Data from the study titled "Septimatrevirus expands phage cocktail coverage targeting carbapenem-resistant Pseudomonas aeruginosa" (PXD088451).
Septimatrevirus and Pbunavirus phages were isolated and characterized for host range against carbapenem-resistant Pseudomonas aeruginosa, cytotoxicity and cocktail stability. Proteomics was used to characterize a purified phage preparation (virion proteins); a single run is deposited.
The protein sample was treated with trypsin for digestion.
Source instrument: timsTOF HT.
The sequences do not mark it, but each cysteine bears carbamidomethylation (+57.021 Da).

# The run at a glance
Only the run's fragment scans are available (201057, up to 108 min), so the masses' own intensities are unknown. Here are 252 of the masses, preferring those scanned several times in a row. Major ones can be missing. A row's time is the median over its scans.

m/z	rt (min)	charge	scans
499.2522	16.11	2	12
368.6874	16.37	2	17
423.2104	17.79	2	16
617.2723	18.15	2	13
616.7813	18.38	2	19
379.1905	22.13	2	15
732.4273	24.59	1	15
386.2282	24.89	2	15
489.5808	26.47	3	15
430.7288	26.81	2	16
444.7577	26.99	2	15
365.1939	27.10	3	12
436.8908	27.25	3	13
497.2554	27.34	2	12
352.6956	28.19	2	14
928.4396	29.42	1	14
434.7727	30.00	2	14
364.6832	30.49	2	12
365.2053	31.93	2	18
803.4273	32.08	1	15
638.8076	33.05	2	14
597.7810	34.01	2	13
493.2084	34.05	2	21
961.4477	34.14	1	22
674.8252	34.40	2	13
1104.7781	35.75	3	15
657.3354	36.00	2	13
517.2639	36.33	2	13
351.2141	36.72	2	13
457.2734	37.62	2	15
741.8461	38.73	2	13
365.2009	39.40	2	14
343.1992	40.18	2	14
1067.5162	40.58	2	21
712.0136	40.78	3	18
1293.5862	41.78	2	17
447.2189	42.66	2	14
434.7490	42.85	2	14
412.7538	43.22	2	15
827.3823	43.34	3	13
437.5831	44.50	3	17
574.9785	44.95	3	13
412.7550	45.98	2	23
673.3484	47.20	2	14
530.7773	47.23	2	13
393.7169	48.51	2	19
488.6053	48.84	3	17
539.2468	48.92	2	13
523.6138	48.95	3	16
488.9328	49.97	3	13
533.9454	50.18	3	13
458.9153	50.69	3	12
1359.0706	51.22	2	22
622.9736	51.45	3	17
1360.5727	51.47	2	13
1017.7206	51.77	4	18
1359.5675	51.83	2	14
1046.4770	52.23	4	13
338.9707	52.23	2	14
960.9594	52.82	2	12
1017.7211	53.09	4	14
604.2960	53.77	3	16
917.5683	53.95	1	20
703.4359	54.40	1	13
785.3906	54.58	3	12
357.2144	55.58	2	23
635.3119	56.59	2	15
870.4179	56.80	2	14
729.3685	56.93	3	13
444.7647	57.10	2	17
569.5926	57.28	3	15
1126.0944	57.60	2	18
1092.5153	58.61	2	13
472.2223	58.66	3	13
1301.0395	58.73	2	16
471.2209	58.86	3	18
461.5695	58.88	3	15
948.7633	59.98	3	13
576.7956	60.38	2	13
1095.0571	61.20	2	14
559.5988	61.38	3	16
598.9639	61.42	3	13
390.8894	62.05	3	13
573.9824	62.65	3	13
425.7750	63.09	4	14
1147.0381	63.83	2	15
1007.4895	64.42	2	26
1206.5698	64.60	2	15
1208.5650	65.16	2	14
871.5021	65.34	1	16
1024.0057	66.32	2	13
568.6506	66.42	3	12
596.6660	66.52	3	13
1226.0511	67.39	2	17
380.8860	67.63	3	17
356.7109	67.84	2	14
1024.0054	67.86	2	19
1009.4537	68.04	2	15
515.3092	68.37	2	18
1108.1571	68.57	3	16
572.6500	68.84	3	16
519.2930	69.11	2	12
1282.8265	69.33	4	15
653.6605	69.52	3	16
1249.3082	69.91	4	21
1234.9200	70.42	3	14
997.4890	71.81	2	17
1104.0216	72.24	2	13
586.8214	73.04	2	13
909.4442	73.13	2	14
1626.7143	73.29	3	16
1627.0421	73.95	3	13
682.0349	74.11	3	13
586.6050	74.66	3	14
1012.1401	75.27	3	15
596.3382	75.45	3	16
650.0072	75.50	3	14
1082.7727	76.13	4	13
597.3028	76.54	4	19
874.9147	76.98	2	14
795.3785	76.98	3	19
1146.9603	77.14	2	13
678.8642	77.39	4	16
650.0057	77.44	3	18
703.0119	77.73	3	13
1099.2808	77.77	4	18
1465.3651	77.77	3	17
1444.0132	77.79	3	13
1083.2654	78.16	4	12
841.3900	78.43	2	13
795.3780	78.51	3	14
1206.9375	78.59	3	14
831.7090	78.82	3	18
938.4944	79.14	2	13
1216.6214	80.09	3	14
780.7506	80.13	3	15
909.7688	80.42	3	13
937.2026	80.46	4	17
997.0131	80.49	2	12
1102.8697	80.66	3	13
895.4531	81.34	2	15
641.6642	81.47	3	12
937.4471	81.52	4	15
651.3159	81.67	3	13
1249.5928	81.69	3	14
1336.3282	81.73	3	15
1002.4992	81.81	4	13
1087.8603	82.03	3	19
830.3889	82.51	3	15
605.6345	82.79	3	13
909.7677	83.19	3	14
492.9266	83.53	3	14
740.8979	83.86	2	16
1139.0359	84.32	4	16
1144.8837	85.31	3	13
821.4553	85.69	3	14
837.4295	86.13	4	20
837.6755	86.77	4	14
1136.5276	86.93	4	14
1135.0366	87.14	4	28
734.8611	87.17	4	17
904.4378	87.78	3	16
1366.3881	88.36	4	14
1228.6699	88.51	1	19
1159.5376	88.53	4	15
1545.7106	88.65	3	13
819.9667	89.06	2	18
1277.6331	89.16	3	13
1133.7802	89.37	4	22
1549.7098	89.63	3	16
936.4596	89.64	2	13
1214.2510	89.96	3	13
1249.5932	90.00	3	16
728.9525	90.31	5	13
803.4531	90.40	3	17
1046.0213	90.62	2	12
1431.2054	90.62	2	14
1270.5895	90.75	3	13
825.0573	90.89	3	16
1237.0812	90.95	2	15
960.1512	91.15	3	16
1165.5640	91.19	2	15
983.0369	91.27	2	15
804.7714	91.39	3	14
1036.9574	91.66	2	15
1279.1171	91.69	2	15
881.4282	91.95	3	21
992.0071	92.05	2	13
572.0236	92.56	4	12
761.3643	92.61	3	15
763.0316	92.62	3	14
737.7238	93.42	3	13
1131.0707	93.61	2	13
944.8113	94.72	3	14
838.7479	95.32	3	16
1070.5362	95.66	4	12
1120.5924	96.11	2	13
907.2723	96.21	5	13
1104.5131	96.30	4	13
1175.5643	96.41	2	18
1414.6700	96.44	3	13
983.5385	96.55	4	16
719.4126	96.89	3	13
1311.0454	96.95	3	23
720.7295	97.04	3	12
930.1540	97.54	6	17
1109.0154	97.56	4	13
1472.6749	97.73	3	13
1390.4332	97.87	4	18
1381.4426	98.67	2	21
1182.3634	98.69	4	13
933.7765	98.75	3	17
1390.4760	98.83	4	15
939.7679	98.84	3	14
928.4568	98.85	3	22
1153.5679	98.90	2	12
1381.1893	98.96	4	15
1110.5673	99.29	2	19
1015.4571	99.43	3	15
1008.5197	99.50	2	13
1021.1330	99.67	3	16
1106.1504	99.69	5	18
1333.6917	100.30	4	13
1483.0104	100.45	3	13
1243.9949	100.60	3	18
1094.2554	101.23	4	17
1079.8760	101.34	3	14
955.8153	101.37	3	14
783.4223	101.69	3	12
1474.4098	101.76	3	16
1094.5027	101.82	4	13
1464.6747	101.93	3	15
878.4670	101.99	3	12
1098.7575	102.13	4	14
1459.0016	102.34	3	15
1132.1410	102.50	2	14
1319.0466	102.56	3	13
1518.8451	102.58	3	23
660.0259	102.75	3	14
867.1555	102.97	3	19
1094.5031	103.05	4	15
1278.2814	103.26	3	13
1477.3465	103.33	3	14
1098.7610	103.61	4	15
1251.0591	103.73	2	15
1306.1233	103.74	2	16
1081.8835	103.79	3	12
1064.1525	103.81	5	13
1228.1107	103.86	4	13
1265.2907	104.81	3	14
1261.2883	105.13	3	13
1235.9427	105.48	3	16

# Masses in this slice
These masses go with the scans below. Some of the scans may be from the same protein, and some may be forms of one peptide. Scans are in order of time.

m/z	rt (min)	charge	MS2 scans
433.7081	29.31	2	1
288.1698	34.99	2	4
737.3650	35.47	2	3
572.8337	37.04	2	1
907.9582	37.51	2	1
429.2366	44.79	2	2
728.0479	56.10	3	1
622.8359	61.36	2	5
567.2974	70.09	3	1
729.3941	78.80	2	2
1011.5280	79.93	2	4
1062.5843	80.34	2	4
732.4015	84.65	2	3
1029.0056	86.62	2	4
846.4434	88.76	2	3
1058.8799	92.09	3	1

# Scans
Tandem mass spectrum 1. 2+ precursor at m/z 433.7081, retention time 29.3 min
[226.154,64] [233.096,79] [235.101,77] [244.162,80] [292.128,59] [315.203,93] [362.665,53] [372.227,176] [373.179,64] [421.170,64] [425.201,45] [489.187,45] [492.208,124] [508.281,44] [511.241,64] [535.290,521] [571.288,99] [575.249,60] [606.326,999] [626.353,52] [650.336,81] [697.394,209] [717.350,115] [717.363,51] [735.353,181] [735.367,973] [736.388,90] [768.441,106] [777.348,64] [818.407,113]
Suggested sequence: MEAYGAPK, 0.99
Fragment matches: 226.15 is y2-H2O; 233.10 is a2; 244.16 is y2; 292.13 is internal AYG; 315.20 is y3; 372.23 is y4; 421.17 is internal EAYG; 425.20 is precursor-NH3(2+); 535.29 is y5; 606.33 is y6; 717.35 is y7-H2O; 735.37 is y7

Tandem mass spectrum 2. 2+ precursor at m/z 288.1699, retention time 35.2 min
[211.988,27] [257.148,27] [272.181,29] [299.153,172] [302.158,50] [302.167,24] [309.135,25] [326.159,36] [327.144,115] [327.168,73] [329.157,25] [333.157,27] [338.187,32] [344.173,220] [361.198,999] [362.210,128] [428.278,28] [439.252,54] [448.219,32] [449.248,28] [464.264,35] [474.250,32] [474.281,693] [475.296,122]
Suggested sequence: no reliable match

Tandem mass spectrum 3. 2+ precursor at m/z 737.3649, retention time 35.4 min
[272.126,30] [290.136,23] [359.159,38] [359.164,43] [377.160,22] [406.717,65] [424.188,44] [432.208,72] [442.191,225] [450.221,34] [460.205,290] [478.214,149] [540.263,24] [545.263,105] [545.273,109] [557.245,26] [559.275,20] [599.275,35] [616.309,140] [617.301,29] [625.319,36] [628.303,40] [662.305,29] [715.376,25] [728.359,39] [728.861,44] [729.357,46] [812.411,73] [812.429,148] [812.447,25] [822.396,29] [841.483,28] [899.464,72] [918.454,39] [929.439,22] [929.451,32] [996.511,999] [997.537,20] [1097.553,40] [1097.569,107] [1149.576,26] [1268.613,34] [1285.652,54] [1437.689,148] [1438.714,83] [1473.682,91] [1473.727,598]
Suggested sequence: TSTSTPSPVAPDASR, 0.99
Fragment matches: 272.13 is b3-H2O; 290.14 is b3; 359.16 is b4-H2O; 377.16 is b4; 406.72 is y8(2+); 450.22 is a5; 460.21 is b5-H2O; 478.21 is b5; 545.27 is y5; 599.28 is y6-NH3; 616.31 is y6; 662.31 is b7; 715.38 is y7; 728.36 is precursor-H2O(2+); 728.86 is precursor-NH3(2+); 729.36 is precursor-NH3(2+) 13C; 812.43 is y8; 899.46 is y9; 929.45 is b10; 996.51 is y10; 1097.55 is y11; 1268.61 is y13-NH3; 1285.65 is y13; 1473.73 is precursor

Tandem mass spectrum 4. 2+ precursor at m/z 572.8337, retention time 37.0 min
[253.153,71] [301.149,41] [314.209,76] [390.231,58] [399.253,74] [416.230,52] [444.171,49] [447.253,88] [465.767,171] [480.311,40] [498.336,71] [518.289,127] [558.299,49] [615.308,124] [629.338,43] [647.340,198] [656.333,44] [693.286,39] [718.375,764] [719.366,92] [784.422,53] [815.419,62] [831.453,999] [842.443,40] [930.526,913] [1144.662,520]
Suggested sequence: TIVLAEAGDKK, 0.99
Fragment matches: 301.15 is internal GDK; 314.21 is b3; 390.23 is y3; 416.23 is y8(2+); 447.25 is y4; 465.77 is y9(2+); 480.31 is b5-H2O; 498.34 is b5; 518.29 is y5; 629.34 is y6-H2O; 647.34 is y6; 718.38 is y7; 831.45 is y8; 930.53 is y9; 1144.66 is precursor

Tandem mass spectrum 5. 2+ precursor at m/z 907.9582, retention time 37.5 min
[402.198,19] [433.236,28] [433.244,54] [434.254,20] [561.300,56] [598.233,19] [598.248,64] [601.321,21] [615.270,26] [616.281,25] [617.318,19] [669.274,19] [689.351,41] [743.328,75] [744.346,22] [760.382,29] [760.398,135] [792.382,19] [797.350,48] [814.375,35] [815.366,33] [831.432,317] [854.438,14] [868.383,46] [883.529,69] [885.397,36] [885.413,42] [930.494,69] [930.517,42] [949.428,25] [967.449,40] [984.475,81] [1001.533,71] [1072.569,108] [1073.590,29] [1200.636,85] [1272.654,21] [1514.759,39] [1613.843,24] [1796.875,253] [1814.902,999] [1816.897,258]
Suggested sequence: SNVENAQAAVAAQQAQSK, 0.99
Fragment matches: 433.24 is y4; 561.30 is y5; 598.25 is b6-NH3; 615.27 is b6; 689.35 is y6; 743.33 is b7; 760.40 is y7; 797.35 is b8-NH3; 814.38 is b8; 831.43 is y8; 868.38 is b9-NH3; 885.41 is b9; 930.49 is y9; 967.45 is b10-NH3; 984.48 is b10; 1001.53 is y10; 1072.57 is y11; 1200.64 is y12; 1514.76 is y15; 1613.84 is y16; 1814.90 is precursor

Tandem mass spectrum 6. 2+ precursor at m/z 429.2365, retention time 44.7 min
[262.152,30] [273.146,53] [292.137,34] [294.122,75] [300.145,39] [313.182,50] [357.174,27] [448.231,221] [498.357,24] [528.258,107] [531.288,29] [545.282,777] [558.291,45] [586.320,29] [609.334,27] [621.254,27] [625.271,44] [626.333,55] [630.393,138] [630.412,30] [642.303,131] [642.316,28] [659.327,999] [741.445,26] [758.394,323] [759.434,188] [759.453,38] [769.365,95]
Suggested sequence: VVNPWSR, 0.99
Fragment matches: 262.15 is y2; 273.15 is y4(2+); 448.23 is y3; 528.26 is y4-NH3; 545.28 is y4; 642.30 is y5-NH3; 659.33 is y5; 758.39 is y6

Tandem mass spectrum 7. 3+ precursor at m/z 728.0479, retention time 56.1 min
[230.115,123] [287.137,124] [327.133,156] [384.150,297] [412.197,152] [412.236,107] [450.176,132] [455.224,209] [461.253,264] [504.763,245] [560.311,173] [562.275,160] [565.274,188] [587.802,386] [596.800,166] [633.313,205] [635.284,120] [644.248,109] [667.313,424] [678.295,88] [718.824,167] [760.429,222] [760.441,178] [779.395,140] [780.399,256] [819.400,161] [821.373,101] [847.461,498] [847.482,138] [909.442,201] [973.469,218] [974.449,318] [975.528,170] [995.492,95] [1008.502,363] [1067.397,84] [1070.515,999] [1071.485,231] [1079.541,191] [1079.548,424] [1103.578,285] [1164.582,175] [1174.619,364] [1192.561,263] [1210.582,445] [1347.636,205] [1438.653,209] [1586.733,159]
Suggested sequence: HAAGSATALEVAQQSSLVASQR, 0.90
Fragment matches: 455.22 is b10(2+); 461.25 is y4; 504.76 is b11(2+); 560.31 is y5; 587.80 is y11(2+); 667.31 is b8; 760.43 is y7; 780.40 is b9; 847.46 is y8; 909.44 is b10; 975.53 is y9; 995.49 is b21-H2O(2+); 1008.50 is b11; 1079.55 is b12; 1103.58 is y10; 1174.62 is y11

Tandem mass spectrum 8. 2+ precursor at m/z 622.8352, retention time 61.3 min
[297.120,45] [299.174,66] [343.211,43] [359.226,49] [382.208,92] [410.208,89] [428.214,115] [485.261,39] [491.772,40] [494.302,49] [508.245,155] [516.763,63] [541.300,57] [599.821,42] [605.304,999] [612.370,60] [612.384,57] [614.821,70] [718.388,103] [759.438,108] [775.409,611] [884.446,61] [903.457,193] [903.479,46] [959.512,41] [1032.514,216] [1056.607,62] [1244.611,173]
Suggested sequence: LVEQGIPDAFR, 0.99
Fragment matches: 299.17 is internal QGI; 428.21 is internal EQGI; 508.25 is y4; 516.76 is y9(2+); 605.30 is y5; 718.39 is y6; 775.41 is y7; 903.48 is y8; 1032.51 is y9

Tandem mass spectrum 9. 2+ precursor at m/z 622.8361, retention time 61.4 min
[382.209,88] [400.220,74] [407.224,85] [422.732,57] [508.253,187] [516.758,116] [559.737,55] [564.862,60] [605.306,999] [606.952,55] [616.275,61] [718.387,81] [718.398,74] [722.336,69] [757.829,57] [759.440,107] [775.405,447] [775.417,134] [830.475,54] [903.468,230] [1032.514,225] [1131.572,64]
The same precursor as scan 8 and at about the same time. Recurring here: that scan's y4, y5, y6, y7, y8, y9 and y9(2+).
Suggested sequence: LVEQGIPDAFR, 0.99
Fragment matches: 508.25 is y4; 516.76 is y9(2+); 605.31 is y5; 718.39 is y6; 775.41 is y7; 903.47 is y8; 1032.51 is y9; 1131.57 is y10

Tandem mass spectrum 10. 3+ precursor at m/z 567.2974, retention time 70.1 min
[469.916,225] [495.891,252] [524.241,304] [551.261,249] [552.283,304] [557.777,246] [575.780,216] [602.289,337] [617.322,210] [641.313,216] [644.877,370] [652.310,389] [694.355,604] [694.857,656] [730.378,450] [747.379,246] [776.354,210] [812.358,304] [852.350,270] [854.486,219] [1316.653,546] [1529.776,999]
Suggested sequence: GIAAALTEHALQYADR, 0.90
Fragment matches: 524.24 is y4; 602.29 is y10(2+); 652.31 is y5; 694.36 is y12(2+); 694.86 is y12(2+) 13C; 747.38 is y6-H2O; 1316.65 is y11; 1529.78 is y14

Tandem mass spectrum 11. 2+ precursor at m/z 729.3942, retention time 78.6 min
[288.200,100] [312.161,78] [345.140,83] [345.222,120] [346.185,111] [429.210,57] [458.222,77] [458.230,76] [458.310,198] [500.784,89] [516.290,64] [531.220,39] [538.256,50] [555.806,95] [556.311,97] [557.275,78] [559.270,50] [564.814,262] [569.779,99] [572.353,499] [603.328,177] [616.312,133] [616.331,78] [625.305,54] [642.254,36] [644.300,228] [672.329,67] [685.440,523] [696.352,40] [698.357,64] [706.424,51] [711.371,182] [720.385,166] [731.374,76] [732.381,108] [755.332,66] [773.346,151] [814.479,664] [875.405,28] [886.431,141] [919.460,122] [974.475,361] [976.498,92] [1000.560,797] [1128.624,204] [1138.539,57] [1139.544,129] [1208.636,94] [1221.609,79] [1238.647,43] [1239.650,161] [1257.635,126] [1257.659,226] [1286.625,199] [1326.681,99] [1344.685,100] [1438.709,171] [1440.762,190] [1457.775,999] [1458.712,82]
Suggested sequence: LSEQWELNLGLR, 0.99
Fragment matches: 288.20 is y2; 312.16 is b3-H2O; 345.14 is internal SEQ; 345.22 is y3; 458.22 is b4; 458.31 is y4; 500.78 is y8(2+); 531.22 is internal SEQW; 555.81 is y9-H2O(2+); 556.31 is y9-H2O(2+) 13C; 557.28 is internal QWEL; 564.81 is y9(2+); 572.35 is y5; 616.31 is a5; 644.30 is b5; 685.44 is y6; 720.39 is precursor-H2O(2+); 755.33 is b6-H2O; 773.35 is b6; 814.48 is y7; 886.43 is b7; 1000.56 is y8; 1128.62 is y9; 1239.65 is y10-H2O; 1257.66 is y10; 1326.68 is y11-H2O; 1344.69 is y11; 1457.78 is precursor

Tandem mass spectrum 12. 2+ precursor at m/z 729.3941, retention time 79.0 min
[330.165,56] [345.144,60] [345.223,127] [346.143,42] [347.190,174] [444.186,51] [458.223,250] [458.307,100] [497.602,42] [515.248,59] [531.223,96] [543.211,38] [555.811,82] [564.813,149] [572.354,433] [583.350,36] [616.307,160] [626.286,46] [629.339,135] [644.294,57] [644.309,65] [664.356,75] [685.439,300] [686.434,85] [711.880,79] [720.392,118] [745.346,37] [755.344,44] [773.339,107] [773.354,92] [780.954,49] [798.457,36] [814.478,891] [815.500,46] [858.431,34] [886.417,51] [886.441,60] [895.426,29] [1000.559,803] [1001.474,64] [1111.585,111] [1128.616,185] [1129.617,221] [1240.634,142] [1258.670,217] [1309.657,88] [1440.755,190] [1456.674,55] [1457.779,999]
Same precursor as scan 11 and at about the same time. Shared peaks include that scan's y3, y4, y5, y6, y7, y8, y9 and y9(2+).
Suggested sequence: LSEQWELNLGLR, 0.99
Fragment matches: 330.17 is b3; 345.22 is y3; 444.19 is internal EQW; 458.22 is b4; 458.31 is y4; 531.22 is internal SEQW; 555.81 is y9-H2O(2+); 564.81 is y9(2+); 572.35 is y5; 616.31 is a5; 626.29 is b5-H2O; 629.34 is y10(2+); 644.31 is b5; 685.44 is y6; 720.39 is precursor-H2O(2+); 755.34 is b6-H2O; 773.34 is b6; 814.48 is y7; 858.43 is a7; 886.44 is b7; 1000.56 is y8; 1111.59 is y9-NH3; 1128.62 is y9; 1129.62 is y9 13C; 1240.63 is y10-NH3; 1457.78 is precursor

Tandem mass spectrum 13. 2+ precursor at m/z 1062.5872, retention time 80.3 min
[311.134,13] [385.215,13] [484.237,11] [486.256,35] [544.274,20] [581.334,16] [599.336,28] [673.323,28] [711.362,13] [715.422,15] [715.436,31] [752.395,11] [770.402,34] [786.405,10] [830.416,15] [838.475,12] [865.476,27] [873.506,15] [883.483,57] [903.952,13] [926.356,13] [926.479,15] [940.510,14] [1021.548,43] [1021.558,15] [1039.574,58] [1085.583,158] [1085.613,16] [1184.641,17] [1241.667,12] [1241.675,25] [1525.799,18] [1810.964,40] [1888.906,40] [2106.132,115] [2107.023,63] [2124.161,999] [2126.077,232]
Suggested sequence: LTVGDIGNLGVPDSAPISATVK, 0.90
Fragment matches: 486.26 is b5; 581.33 is b6-H2O; 599.34 is b6; 715.44 is y7; 752.40 is b8-H2O; 770.40 is b8; 865.48 is b9-H2O; 873.51 is y9; 883.48 is b9; 940.51 is b10; 1021.56 is b11-H2O; 1039.57 is b11; 1085.58 is y11; 1184.64 is y12; 1241.68 is y13; 1525.80 is y16; 1810.96 is y19; 2124.16 is precursor

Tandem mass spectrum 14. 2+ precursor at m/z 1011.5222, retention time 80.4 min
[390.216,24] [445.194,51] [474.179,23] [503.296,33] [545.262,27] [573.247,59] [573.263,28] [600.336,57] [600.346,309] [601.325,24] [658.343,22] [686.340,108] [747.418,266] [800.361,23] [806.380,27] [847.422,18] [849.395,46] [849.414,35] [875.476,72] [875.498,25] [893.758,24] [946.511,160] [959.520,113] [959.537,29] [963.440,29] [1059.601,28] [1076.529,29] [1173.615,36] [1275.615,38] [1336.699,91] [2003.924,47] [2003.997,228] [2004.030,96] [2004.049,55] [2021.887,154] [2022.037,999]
Suggested sequence: VSEEGAIYNLAQFPISQR, 0.99
Fragment matches: 390.22 is y3; 445.19 is b4; 503.30 is y4; 573.25 is b6; 600.35 is y5; 658.34 is a7; 686.34 is b7; 747.42 is y6; 849.40 is b8; 875.48 is y7; 946.51 is y8; 963.44 is b9; 1059.60 is y9; 1076.53 is b10; 1275.62 is b12; 1336.70 is y11; 2022.04 is precursor

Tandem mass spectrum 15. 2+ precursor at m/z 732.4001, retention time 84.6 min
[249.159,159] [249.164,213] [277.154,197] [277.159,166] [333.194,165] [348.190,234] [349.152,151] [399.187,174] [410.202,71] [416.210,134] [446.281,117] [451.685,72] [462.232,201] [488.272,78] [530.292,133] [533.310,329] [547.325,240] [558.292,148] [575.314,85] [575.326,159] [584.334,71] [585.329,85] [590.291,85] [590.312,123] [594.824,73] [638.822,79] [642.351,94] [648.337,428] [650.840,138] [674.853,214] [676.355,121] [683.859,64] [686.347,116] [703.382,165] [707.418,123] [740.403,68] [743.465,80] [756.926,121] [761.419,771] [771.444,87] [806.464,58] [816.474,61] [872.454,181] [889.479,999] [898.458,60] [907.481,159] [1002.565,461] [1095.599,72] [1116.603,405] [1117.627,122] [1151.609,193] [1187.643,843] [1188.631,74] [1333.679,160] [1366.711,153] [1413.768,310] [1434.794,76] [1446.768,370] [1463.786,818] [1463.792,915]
Suggested sequence: LYANLQLDSLWK, 0.99
Fragment matches: 249.16 is a2; 277.15 is b2; 333.19 is y2; 348.19 is b3; 349.15 is internal YAN; 446.28 is y3; 462.23 is b4; 533.31 is y4; 547.33 is a5; 558.29 is b5-NH3; 575.31 is b5; 585.33 is y10-H2O(2+); 648.34 is y5; 686.35 is b6-NH3; 703.38 is b6; 761.42 is y6; 816.47 is b7; 872.45 is y7-NH3; 889.48 is y7; 1002.57 is y8; 1116.60 is y9; 1187.64 is y10; 1333.68 is y11-NH3; 1463.79 is precursor

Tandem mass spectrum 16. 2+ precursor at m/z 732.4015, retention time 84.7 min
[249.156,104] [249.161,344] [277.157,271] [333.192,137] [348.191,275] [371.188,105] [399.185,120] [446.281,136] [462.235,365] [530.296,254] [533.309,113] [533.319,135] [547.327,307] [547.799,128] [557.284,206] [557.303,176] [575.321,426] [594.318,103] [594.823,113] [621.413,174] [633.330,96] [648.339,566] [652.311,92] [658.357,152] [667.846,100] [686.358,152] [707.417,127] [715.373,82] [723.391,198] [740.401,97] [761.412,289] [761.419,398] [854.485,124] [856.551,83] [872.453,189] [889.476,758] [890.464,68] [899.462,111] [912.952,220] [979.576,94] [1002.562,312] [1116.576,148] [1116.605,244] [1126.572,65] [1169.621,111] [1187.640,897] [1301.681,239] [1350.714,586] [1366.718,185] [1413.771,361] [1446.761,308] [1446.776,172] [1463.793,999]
The same precursor as scan 15 and at about the same time. Recurring here: scan 15's y3, y4, y5, y6, y7, y8, y9 and y10.
Suggested sequence: LYANLQLDSLWK, 0.99
Fragment matches: 249.16 is a2; 277.16 is b2; 333.19 is y2; 348.19 is b3; 446.28 is y3; 462.24 is b4; 533.31 is y4; 547.33 is a5; 557.30 is b5-H2O; 575.32 is b5; 594.32 is y10(2+); 594.82 is y10(2+) 13C; 648.34 is y5; 686.36 is b6-NH3; 723.39 is precursor-H2O(2+); 761.42 is y6; 872.45 is y7-NH3; 889.48 is y7; 1002.56 is y8; 1116.61 is y9; 1169.62 is y10-H2O; 1187.64 is y10; 1350.71 is y11; 1463.79 is precursor

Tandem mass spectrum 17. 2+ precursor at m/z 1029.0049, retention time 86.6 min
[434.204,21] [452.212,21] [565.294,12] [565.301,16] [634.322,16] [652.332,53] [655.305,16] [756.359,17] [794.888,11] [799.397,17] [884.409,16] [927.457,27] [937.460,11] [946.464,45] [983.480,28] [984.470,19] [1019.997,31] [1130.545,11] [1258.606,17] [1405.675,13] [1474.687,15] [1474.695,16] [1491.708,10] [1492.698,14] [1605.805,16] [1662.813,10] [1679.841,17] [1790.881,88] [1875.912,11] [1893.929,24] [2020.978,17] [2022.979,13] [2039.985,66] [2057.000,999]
Suggested sequence: KPDNAETQVFQFSLGQTF, 0.99
Fragment matches: 434.20 is y4-H2O; 452.21 is y4; 565.30 is y5; 634.32 is y6-H2O; 652.33 is y6; 655.31 is b6; 756.36 is b7; 794.89 is b14-NH3(2+); 799.40 is y7; 884.41 is b8; 927.46 is y8; 937.46 is b17-H2O(2+); 946.46 is b17(2+); 983.48 is b9; 1020.00 is precursor-H2O(2+); 1130.55 is b10; 1258.61 is b11; 1405.68 is b12; 1474.70 is b13-H2O; 1492.70 is b13; 1605.81 is b14; 1662.81 is b15; 1790.88 is b16; 2057.00 is precursor

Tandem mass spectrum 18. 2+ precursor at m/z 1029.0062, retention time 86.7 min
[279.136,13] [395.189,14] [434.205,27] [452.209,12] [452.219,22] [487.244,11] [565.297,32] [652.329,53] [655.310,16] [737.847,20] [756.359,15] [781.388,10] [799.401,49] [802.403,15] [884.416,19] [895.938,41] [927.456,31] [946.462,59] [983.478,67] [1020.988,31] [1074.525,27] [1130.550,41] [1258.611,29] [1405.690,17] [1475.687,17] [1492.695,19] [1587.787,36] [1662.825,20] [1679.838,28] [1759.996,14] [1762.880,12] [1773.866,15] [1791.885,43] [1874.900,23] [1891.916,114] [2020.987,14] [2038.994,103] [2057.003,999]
The same precursor as scan 17 and at about the same time. Recurring here: that scan's b13, b15, b17(2+), y4, y5, y6, y7 and y8.
Suggested sequence: KPDNAETQVFQFSLGQTF, 0.99
Fragment matches: 395.19 is y3; 434.21 is y4-H2O; 452.21 is y4; 565.30 is y5; 652.33 is y6; 655.31 is b6; 737.85 is b13-H2O(2+); 756.36 is b7; 781.39 is y7-H2O; 799.40 is y7; 884.42 is b8; 895.94 is b16(2+); 927.46 is y8; 946.46 is b17(2+); 983.48 is b9; 1074.53 is y9; 1130.55 is b10; 1258.61 is b11; 1405.69 is b12; 1475.69 is b13-NH3; 1492.70 is b13; 1587.79 is b14-H2O; 1662.83 is b15; 1773.87 is b16-NH3; 1874.90 is b17-NH3; 1891.92 is b17; 2057.00 is precursor

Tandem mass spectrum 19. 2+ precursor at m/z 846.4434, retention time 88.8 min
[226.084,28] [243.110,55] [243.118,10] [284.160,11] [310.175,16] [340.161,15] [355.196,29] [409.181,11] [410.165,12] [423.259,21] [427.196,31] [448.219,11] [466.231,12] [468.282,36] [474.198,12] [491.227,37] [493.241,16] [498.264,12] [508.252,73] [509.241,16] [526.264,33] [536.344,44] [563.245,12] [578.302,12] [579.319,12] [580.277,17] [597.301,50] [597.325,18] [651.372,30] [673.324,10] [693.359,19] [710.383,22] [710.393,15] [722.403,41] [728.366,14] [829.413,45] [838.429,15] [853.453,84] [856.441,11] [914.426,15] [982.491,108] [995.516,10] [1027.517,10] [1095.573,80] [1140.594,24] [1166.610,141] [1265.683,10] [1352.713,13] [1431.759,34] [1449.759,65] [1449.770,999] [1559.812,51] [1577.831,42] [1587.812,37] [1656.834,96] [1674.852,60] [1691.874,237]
Suggested sequence: NQPSVALEMADLLYK, 0.99
Fragment matches: 226.08 is b2-NH3; 243.11 is b2; 284.16 is internal PSV; 310.18 is y2; 340.16 is b3; 355.20 is internal PSVA; 409.18 is b4-H2O; 410.17 is b4-NH3; 423.26 is y3; 427.20 is b4; 468.28 is internal PSVAL; 498.26 is a5; 508.25 is b5-H2O; 509.24 is b5-NH3; 526.26 is b5; 536.34 is y4; 580.28 is b6-NH3; 597.30 is b6; 597.33 is internal PSVALE; 651.37 is y5; 693.36 is b7-NH3; 710.38 is b7; 722.40 is y6; 853.45 is y7; 982.49 is y8; 1095.57 is y9; 1166.61 is y10; 1265.68 is y11; 1352.71 is y12; 1431.76 is y13-H2O; 1449.77 is y13; 1559.81 is y14-H2O; 1577.83 is y14; 1691.87 is precursor

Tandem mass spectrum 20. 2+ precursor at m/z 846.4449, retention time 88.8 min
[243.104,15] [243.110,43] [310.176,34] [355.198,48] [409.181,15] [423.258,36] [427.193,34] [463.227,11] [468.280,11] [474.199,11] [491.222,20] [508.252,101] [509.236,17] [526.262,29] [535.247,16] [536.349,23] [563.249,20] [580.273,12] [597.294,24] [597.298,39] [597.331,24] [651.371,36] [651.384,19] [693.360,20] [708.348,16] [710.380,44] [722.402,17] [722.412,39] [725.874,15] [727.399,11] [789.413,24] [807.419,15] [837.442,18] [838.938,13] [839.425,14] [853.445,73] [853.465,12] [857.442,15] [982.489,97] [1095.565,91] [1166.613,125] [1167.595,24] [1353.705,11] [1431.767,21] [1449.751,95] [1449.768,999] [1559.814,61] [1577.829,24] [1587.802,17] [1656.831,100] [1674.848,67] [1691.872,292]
The same precursor as scan 19 and at about the same time. The peaks in common include scan 19's y5, y6, y7, y8, y9, y10, y13 and y14.
Suggested sequence: NQPSVALEMADLLYK, 0.99
Fragment matches: 243.11 is b2; 310.18 is y2; 355.20 is internal PSVA; 409.18 is b4-H2O; 423.26 is y3; 427.19 is b4; 468.28 is internal PSVAL; 508.25 is b5-H2O; 509.24 is b5-NH3; 526.26 is b5; 536.35 is y4; 580.27 is b6-NH3; 597.30 is b6; 651.37 is y5; 693.36 is b7-NH3; 710.38 is b7; 722.41 is y6; 789.41 is y14(2+); 837.44 is precursor-H2O(2+); 839.43 is b8; 853.45 is y7; 982.49 is y8; 1095.57 is y9; 1166.61 is y10; 1431.77 is y13-H2O; 1449.77 is y13; 1559.81 is y14-H2O; 1577.83 is y14; 1691.87 is precursor

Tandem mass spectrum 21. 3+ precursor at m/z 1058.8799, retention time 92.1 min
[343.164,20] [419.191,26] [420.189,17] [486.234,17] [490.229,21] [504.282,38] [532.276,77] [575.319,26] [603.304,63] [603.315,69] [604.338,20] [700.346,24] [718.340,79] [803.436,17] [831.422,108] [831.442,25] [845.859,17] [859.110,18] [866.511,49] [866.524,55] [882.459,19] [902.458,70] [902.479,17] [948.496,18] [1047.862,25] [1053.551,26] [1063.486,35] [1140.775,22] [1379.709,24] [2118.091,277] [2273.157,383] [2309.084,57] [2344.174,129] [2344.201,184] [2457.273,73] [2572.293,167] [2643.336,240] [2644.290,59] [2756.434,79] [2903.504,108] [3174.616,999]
Suggested sequence: GDVFLADIAPLQSEHDESEALAGAVLTLHR, 0.90
Fragment matches: 419.19 is b4; 504.28 is a5; 532.28 is b5; 575.32 is a6; 603.32 is b6; 718.34 is b7; 831.42 is b8; 866.52 is y8; 902.46 is b9; 2273.16 is y21; 2309.08 is b22; 2344.20 is y22; 2457.27 is y23; 2572.29 is y24; 2643.34 is y25; 2756.43 is y26; 2903.50 is y27; 3174.62 is precursor

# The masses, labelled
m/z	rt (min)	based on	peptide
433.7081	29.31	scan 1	MEAYGAPK
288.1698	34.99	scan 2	not assigned
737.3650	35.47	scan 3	TSTSTPSPVAPDASR
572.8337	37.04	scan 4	TIVLAEAGDKK
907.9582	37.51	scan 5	SNVENAQAAVAAQQAQSK
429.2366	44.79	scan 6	VVNPWSR
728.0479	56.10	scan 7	HAAGSATALEVAQQSSLVASQR
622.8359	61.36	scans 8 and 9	LVEQGIPDAFR
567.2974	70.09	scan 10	GIAAALTEHALQYADR
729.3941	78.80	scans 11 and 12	LSEQWELNLGLR
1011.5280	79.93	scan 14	VSEEGAIYNLAQFPISQR
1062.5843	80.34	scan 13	LTVGDIGNLGVPDSAPISATVK
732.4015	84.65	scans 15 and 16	LYANLQLDSLWK
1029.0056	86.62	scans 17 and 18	KPDNAETQVFQFSLGQTF
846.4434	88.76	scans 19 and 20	NQPSVALEMADLLYK
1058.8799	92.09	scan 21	GDVFLADIAPLQSEHDESEALAGAVLTLHR